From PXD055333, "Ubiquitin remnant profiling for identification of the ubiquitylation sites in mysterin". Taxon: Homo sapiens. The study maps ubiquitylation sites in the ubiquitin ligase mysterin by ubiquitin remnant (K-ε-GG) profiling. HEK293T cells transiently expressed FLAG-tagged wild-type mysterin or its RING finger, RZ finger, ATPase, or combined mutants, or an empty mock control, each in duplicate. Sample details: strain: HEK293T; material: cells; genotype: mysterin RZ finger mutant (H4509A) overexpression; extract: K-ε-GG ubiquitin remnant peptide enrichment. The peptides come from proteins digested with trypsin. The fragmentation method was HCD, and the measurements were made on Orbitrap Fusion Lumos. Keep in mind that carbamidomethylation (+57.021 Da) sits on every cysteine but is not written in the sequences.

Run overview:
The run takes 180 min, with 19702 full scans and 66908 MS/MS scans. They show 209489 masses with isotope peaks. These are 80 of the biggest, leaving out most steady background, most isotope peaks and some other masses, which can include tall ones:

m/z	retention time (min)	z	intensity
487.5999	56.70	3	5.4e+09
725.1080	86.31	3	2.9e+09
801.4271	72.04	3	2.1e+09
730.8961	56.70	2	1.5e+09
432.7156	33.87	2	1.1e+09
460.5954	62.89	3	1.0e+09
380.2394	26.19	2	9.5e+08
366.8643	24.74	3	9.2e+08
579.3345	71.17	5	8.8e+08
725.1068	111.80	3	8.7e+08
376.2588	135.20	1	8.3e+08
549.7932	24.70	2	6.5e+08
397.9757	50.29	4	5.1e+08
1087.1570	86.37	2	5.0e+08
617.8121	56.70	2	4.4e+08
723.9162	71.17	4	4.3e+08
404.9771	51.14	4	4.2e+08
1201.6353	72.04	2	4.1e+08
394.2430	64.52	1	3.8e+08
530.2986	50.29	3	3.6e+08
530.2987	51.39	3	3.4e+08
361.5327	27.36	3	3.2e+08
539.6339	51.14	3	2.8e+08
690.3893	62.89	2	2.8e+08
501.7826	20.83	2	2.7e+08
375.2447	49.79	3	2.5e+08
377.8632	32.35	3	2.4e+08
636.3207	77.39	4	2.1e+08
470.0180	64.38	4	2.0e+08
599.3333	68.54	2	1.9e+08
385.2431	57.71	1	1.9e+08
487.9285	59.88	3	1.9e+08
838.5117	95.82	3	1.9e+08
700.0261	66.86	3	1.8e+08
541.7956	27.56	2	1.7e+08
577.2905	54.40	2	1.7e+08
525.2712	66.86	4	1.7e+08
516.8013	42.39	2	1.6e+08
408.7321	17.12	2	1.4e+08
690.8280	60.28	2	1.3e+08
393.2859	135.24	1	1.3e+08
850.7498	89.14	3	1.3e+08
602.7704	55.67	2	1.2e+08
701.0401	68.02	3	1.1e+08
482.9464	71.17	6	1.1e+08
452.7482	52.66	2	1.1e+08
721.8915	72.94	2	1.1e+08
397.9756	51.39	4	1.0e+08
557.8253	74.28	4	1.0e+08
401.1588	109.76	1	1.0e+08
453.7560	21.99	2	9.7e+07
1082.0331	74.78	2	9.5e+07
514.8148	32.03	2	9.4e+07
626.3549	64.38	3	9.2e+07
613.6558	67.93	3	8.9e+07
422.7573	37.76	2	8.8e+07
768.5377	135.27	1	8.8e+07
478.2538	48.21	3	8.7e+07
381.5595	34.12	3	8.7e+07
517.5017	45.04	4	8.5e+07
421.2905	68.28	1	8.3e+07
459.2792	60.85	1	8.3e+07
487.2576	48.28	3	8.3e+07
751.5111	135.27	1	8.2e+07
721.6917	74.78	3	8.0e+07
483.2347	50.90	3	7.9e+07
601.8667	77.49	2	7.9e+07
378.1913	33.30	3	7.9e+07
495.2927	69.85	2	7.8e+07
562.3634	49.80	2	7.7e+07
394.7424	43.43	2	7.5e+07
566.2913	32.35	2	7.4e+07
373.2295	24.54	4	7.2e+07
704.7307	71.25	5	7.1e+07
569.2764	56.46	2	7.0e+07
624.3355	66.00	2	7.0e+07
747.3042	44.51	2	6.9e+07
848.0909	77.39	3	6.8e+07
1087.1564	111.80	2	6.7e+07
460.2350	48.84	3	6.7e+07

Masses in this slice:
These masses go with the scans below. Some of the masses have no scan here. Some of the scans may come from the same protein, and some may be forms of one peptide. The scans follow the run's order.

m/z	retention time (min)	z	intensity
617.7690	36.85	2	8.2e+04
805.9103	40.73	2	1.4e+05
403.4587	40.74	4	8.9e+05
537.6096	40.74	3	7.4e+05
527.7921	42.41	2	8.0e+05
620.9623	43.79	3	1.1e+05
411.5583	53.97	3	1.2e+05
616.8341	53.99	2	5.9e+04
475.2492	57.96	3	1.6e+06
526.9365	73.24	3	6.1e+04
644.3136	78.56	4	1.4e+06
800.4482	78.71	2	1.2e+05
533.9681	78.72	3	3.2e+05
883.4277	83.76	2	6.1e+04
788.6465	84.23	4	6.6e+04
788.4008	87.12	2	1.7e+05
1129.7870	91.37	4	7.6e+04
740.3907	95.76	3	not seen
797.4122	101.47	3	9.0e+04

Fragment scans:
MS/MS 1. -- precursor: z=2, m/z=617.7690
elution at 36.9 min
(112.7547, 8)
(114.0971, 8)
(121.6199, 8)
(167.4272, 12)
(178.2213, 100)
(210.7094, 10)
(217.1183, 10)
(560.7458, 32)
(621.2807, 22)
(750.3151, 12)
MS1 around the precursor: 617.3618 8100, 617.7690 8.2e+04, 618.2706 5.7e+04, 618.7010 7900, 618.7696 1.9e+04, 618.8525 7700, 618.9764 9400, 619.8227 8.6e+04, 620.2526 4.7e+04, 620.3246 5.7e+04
Top hit: [-17.0265]-QMK[+114.0429]ECNATR (confidence 0.90)
Marked peaks: y5 (621.28), y6 (750.32)

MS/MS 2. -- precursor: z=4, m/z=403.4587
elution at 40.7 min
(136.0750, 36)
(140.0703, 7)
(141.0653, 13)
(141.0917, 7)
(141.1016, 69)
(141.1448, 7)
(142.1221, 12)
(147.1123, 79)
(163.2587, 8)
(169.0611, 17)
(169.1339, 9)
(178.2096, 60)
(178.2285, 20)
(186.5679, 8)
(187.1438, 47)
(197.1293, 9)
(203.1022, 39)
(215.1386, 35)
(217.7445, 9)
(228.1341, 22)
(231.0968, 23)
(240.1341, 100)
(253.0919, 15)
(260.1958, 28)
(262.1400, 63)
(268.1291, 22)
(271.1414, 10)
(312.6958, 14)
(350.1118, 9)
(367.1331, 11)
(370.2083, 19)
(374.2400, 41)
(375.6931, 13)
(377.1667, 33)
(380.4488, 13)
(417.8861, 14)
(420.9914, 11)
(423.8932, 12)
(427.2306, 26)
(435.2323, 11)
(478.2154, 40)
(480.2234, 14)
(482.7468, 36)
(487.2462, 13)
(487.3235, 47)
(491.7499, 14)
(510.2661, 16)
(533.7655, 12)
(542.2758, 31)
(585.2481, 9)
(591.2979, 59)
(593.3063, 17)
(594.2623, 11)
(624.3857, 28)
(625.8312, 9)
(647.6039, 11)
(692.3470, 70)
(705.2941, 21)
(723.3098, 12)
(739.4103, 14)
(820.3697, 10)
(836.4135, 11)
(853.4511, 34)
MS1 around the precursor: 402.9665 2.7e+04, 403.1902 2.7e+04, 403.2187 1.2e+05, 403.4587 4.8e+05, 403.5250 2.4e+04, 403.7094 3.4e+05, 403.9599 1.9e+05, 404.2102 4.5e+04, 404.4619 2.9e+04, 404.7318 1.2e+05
Top hit: EGVK[+114.0429]TENDHINLK (confidence 0.98)
Marked peaks: y1 (147.11), y4 (487.32), y3 (374.24), y8-H2O²⁺ (482.75), y7 (853.45), y9²⁺ (542.28), y2 (260.20), y5 (624.39), y7²⁺ (427.23), b3-H2O (268.13), y6²⁺ (370.21), b2-H2O (169.06), b4-H2O (510.27), y8²⁺ (491.75), y5²⁺ (312.70), y6 (739.41), internal NDHI (480.22), y9-NH3²⁺ (533.77), internal NDH (367.13)

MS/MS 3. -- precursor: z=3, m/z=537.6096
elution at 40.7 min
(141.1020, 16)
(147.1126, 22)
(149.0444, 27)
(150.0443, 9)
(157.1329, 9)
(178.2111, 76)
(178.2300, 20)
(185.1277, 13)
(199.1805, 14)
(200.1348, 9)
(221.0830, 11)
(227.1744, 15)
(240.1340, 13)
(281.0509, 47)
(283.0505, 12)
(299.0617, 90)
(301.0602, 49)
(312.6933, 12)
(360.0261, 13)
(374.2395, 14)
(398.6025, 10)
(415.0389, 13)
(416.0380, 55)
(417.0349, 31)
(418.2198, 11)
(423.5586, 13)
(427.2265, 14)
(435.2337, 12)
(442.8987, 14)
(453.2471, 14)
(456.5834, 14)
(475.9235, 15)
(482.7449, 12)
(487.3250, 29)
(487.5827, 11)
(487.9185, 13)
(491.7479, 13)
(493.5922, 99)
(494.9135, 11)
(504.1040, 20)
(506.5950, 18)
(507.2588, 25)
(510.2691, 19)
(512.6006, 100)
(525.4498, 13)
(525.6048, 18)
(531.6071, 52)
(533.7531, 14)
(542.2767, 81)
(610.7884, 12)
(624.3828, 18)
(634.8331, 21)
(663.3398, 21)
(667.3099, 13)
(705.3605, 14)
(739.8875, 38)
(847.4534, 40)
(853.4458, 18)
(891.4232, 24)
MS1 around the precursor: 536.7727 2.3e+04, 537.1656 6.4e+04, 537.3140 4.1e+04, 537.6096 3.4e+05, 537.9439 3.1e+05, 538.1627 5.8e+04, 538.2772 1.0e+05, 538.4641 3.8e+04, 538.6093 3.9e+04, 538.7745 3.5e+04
Same neutral mass as scan 2, at another charge and at about the same time. The peaks in common include scan 2's y3, y4, y5, y5²⁺, y7, y7²⁺, y8²⁺ and y9²⁺.
Top hit: EGVK[+114.0429]TENDHINLK (confidence 0.95)
Marked peaks: y9²⁺ (542.28), parent-H2O³⁺ (531.61), y4 (487.33), y1 (147.11), y10²⁺ (663.34), b4-H2O (510.27), y7 (853.45), y5 (624.38), y7²⁺ (427.23), y3 (374.24), y9-NH3²⁺ (533.75), b11-H2O²⁺ (667.31), y8²⁺ (491.75), y8-H2O²⁺ (482.74), b10-NH3²⁺ (610.79), y5²⁺ (312.69), y7-H2O²⁺ (418.22)

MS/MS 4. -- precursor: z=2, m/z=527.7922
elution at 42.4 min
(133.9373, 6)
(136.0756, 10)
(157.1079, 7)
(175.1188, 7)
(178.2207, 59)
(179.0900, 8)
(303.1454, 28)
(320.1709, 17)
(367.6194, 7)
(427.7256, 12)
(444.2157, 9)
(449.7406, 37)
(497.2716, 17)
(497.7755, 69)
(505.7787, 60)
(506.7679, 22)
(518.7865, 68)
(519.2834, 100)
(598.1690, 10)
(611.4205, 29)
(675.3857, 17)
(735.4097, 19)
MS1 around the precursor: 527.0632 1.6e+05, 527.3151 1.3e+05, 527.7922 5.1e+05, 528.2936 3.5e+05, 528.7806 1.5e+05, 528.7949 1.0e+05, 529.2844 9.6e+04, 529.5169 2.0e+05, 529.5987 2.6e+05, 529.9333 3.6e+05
Top hit: no reliable match

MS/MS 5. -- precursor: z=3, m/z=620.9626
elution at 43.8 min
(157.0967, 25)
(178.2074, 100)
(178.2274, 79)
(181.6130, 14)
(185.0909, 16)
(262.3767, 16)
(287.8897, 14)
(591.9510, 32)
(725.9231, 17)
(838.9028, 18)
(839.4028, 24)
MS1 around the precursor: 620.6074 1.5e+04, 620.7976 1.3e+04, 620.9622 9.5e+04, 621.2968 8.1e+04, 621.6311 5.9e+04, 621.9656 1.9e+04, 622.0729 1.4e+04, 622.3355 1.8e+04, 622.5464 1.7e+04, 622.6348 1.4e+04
Top hit: SPSDEYK[+114.0429]DNLHQVSK (confidence 0.50); or SPSDEYKDNLHQVSK[+114.0429] (confidence 0.05)
The doubt is over which residue is modified.
Marked peaks for the leading candidate: y14³⁺ (591.95), a2 (157.10), y13²⁺ M+1 (839.40), y13²⁺ (838.90), b2 (185.09)

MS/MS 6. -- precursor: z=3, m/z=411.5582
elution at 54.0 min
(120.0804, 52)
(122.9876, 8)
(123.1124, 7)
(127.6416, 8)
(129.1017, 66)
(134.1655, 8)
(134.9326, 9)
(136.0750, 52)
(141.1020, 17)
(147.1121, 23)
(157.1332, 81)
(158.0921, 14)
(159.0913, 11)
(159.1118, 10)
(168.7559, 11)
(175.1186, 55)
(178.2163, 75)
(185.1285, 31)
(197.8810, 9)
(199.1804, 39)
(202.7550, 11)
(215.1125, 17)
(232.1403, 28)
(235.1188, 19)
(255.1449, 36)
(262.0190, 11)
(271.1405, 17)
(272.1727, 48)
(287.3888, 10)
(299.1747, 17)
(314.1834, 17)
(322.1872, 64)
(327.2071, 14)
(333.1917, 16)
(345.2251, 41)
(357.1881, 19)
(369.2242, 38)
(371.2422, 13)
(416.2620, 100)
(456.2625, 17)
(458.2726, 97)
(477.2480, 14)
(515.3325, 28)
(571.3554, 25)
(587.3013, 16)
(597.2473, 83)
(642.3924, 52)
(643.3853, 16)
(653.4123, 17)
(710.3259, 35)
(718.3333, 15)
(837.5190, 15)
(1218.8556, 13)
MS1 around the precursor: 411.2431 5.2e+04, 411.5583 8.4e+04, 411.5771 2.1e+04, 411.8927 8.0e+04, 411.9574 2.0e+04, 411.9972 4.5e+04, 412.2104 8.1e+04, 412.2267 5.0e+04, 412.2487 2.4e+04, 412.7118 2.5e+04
Top hit: NK[+114.0429]VMMVALGR (confidence 0.99)
Marked peaks: y4 (416.26), y1 (175.12), y3 (345.23), y2 (232.14), y5 (515.33), b2 (357.19), y2-NH3 (215.11), b3 (456.26), b4 (587.30), b5 (718.33), y1-NH3 (158.09)

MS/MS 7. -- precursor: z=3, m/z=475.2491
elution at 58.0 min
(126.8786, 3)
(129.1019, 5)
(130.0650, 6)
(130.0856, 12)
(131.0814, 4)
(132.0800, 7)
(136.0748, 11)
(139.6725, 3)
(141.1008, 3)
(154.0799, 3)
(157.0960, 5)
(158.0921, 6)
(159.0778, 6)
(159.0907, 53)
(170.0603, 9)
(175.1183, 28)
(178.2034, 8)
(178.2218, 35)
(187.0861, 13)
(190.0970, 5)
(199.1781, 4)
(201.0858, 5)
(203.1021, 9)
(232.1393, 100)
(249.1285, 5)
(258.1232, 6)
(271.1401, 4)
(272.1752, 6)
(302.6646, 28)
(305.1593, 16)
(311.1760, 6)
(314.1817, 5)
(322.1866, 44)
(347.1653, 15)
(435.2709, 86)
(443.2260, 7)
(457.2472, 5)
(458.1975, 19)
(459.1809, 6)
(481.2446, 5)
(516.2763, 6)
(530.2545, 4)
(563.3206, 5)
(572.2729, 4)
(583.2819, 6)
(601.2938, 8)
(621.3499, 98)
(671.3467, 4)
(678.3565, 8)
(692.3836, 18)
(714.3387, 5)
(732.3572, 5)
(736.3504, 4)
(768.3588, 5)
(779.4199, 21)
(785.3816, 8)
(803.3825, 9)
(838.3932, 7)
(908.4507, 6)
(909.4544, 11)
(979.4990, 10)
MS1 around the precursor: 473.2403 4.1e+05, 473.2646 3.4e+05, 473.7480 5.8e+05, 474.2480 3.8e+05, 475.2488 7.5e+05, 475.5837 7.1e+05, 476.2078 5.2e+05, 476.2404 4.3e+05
Top hit: TTK[+114.0429]AESAWLFR (confidence 0.99)
Marked peaks: y4 (621.35), y3 (435.27), imm. W (159.09), y2 (322.19), y1 (175.12), y4-NH3²⁺ (302.66), y6 (779.42), y5 (692.38), y2-NH3 (305.16), y8 (979.50), b7 (803.38), b2 (203.10), b7-H2O (785.38), internal K[+114.0429]AE (443.23), b4 (516.28), internal AW (258.12), internal SA (159.08), y1-NH3 (158.09), y4²⁺ (311.18), y7 (908.45), b6 (732.36), b6-H2O (714.34), internal K[+114.0429]A (314.18), internal AE (201.09), y8-H2O²⁺ (481.24), internal K[+114.0429]AES (530.25), internal SA-CO (131.08)

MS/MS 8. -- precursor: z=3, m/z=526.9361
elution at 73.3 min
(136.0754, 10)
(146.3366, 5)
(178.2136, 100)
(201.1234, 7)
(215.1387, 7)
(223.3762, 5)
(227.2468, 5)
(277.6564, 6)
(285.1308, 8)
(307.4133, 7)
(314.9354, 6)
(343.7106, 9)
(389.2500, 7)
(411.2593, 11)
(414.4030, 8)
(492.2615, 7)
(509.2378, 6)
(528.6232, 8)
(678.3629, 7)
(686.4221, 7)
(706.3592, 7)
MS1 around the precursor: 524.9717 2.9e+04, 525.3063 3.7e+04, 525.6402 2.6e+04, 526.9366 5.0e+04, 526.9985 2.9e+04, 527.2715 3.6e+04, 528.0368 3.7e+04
Top hit: WYEWLDPSIK[+114.0429]K (confidence 0.50); or WYEWLDPSIKK[+114.0429] (confidence 0.10)
The doubt is over which residue is modified.
Marked peaks for the leading candidate: imm. Y (136.08), y5²⁺ (343.71), y5 (686.42), y2 (389.25)

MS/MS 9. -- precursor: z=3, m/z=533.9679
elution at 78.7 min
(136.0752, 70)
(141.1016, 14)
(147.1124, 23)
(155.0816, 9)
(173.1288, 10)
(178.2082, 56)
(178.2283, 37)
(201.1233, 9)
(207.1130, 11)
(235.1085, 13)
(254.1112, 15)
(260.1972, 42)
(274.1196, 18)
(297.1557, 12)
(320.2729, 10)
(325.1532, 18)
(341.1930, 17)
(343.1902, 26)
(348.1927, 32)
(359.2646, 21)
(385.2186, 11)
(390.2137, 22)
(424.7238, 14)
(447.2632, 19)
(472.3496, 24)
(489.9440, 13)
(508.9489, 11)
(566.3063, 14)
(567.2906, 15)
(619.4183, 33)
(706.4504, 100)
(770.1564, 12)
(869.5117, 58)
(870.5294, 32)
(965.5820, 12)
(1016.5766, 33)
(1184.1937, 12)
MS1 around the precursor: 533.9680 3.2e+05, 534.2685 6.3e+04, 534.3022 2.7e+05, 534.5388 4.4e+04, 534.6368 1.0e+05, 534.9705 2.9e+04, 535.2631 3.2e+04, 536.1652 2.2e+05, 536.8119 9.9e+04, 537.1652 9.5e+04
Top hit: QAAAK[+114.0429]FYSFLVLK (confidence 0.99)
Marked peaks: y6 (706.45), imm. Y (136.08), y7 (869.51), y2 (260.20), y5 (619.42), y8 (1016.58), internal SFL (348.19), y4 (472.35), y1 (147.11), internal K[+114.0429]F (390.21), y3 (359.26), internal SFLV (447.26), b4-NH3 (325.15), b3-NH3 (254.11), b5-NH3 (567.29), b5-H2O (566.31), internal SF (235.11), internal AAK[+114.0429] (385.22), internal SF-CO (207.11)

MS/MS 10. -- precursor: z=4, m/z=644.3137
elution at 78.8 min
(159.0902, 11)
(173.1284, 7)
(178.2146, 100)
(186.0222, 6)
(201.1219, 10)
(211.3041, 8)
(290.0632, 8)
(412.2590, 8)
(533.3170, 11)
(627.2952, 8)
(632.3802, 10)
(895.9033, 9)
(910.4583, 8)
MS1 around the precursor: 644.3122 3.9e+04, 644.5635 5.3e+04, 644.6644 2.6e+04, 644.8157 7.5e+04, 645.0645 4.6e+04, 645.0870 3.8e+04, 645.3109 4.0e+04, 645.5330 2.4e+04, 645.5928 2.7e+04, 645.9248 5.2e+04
Top hit: TK[+114.0429]EIEQVYRQDCETFGMVVK (confidence 0.55)
Marked peaks: y5 (533.32), y8 (910.46), y3²⁺ (173.13)

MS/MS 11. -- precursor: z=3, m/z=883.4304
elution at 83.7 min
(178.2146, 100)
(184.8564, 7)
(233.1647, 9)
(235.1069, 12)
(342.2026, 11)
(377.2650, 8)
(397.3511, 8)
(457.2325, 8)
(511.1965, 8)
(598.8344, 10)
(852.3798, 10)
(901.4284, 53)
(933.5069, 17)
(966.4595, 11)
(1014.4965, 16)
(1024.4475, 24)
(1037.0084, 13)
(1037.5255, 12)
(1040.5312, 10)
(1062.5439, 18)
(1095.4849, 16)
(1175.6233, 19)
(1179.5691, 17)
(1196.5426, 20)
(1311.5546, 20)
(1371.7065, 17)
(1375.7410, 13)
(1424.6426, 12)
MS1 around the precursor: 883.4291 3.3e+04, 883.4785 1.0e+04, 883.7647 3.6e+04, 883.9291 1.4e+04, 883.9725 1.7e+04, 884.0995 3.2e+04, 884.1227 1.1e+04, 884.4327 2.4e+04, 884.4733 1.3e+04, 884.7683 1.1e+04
Top hit: unidentified

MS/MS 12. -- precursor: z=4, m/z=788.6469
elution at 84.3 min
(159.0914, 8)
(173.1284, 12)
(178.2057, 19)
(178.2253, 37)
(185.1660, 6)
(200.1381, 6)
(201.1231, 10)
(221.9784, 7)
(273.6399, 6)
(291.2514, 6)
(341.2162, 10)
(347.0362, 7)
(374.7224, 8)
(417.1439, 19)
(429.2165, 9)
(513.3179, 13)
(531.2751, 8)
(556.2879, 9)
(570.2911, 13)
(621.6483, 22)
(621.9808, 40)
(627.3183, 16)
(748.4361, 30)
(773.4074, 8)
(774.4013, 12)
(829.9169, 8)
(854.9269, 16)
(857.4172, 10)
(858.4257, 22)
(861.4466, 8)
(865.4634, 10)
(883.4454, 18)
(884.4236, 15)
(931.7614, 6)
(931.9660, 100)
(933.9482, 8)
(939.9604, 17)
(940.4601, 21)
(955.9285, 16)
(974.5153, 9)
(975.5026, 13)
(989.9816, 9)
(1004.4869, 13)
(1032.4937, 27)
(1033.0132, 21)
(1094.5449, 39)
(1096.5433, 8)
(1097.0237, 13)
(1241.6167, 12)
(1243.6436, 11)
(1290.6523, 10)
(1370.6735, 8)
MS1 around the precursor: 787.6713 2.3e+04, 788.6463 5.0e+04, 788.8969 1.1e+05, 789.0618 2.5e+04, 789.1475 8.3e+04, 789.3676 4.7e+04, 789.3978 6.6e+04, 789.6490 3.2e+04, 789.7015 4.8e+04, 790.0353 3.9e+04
Top hit: AGNK[+114.0429]AAFTVSLDPGPLEQFPHSMEPQLR (confidence 0.90)
Marked peaks: y16²⁺ (931.97), y16³⁺ M+1 (621.98), y9 (1094.54), b8-NH3 (858.43), y16³⁺ (621.65), y15²⁺ (883.45), b6 (627.32), y14²⁺ (854.93), y4 (513.32), y14³⁺ (570.29), internal TV-CO (173.13), y10 (1241.62), b7 (774.40), internal TV (201.12), b5 (556.29), b8-H2O²⁺ (429.22), b9 (974.52), b10²⁺ (531.28), y6 (773.41)

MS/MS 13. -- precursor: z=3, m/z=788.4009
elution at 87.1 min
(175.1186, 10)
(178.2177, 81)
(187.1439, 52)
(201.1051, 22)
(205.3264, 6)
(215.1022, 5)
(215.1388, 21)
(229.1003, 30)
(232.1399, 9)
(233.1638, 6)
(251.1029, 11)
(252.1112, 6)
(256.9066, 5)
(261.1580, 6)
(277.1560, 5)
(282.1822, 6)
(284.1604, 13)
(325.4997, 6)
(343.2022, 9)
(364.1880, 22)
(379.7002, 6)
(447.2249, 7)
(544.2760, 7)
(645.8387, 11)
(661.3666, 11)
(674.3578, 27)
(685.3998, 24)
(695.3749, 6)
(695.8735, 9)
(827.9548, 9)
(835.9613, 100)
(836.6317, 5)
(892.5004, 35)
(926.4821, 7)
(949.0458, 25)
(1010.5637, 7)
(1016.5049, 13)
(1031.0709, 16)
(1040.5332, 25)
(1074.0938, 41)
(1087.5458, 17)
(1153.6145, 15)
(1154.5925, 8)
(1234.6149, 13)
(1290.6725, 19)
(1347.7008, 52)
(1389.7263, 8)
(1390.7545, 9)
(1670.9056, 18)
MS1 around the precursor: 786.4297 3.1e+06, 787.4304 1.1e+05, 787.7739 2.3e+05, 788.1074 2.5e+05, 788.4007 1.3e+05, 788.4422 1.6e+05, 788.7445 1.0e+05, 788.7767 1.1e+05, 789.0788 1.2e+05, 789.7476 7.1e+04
Top hit: no confident match
Part of the spectrum fits: TLSYLLPAIVHINHQPFLER, 3+, precursor 787.77. Ions: y1 (175.12), b2 (215.14), y5 (661.37), y7 (926.48), y8 (1040.53), y9 (1153.61), y10 (1290.67), y14 (1670.91)

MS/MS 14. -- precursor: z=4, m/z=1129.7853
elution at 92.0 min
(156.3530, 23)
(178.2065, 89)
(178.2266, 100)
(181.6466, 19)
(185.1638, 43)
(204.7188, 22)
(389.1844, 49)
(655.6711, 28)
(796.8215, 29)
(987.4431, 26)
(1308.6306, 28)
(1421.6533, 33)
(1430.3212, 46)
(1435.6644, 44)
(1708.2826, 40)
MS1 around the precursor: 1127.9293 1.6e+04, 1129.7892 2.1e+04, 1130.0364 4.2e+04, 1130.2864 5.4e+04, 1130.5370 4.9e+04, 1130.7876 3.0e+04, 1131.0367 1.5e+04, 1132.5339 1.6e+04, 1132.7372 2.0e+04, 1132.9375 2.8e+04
Top hit: not identified

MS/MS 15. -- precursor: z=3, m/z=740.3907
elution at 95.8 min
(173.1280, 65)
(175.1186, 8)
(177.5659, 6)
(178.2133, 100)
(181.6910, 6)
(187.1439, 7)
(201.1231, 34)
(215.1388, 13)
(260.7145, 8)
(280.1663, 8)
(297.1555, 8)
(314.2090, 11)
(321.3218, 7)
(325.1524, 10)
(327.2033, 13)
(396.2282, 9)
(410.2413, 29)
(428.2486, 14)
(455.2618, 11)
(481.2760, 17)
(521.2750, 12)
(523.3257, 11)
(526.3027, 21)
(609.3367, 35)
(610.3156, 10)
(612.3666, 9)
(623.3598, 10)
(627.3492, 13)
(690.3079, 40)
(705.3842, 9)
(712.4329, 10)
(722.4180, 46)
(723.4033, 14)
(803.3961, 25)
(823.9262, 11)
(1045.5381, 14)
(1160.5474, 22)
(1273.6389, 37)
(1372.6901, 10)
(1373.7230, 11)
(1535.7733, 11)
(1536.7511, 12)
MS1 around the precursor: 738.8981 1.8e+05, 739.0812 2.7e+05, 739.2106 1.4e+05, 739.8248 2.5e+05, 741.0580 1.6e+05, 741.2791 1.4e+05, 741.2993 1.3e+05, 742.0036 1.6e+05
Top hit: TVLELQYVLDK[+114.0429]LGDDEVR (confidence 0.99)
Marked peaks: a2 (173.13), y6 (690.31), y10 (1273.64), b2 (201.12), y7 (803.40), y9 (1160.55), y8 (1045.54), y12 (1535.77), b3 (314.21), y11 (1372.69), y1 (175.12)

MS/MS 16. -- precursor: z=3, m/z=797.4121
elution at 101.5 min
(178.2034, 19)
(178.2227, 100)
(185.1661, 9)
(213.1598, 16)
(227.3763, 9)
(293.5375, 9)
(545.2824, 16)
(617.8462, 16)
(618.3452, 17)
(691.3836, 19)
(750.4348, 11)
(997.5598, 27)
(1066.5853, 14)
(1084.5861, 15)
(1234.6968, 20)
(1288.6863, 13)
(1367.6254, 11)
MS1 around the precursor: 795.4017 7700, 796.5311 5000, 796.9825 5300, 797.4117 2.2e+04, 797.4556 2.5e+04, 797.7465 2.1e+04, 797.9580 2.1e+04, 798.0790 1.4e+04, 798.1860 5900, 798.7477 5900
Top hit: TGSEMLQELLGFSPLK[+114.0429]PLCR (confidence 0.60)
Marked peaks: y7 (997.56), y4 (545.28), y8 (1084.59), y8-H2O (1066.59), y10 (1288.69)

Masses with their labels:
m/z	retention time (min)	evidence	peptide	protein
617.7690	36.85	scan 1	[-17.0265]-QMK[+114.0429]ECNATR	METTL13
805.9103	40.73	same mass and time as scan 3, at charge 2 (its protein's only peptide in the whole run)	EGVK[+114.0429]TENDHINLK	SUMO3 (rests on one peptide)
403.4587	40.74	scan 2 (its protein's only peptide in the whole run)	EGVK[+114.0429]TENDHINLK	SUMO3 (rests on one peptide)
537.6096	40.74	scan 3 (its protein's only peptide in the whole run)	EGVK[+114.0429]TENDHINLK	SUMO3 (rests on one peptide)
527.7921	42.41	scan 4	no label	-
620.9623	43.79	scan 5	SPSDEYK[+114.0429]DNLHQVSK (uncertain)	MRTO4, if the peptide is right
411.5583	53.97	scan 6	NK[+114.0429]VMMVALGR	MRTO4
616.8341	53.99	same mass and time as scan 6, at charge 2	NK[+114.0429]VMMVALGR	MRTO4
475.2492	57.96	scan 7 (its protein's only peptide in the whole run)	TTK[+114.0429]AESAWLFR	SLC9A6 (rests on one peptide)
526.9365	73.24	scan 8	WYEWLDPSIK[+114.0429]K (uncertain)	CDC5L, if the peptide is right
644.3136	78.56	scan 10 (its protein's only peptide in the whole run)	TK[+114.0429]EIEQVYRQDCETFGMVVK (uncertain)	PPHLN1, if the peptide is right (rests on one peptide)
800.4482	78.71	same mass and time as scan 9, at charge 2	QAAAK[+114.0429]FYSFLVLK	RAD21 (or a close relative)
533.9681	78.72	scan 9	QAAAK[+114.0429]FYSFLVLK	RAD21 (or a close relative)
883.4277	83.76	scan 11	no label	-
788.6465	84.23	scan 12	AGNK[+114.0429]AAFTVSLDPGPLEQFPHSMEPQLR	MRTO4
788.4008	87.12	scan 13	no label	-
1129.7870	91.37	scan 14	no label	-
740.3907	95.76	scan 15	TVLELQYVLDK[+114.0429]LGDDEVR	CAPRIN1
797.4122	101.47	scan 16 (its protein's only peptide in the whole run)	TGSEMLQELLGFSPLK[+114.0429]PLCR (uncertain)	NOP9, if the peptide is right (rests on one peptide)

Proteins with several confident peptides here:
- Scans 6 and 12: 2 peptides of mRNA turnover protein 4 homolog (MRTO4, Q9UKD2). These scans cover residues 70-79 and 127-154 of its 239 residues. Scan 5 may belong here too.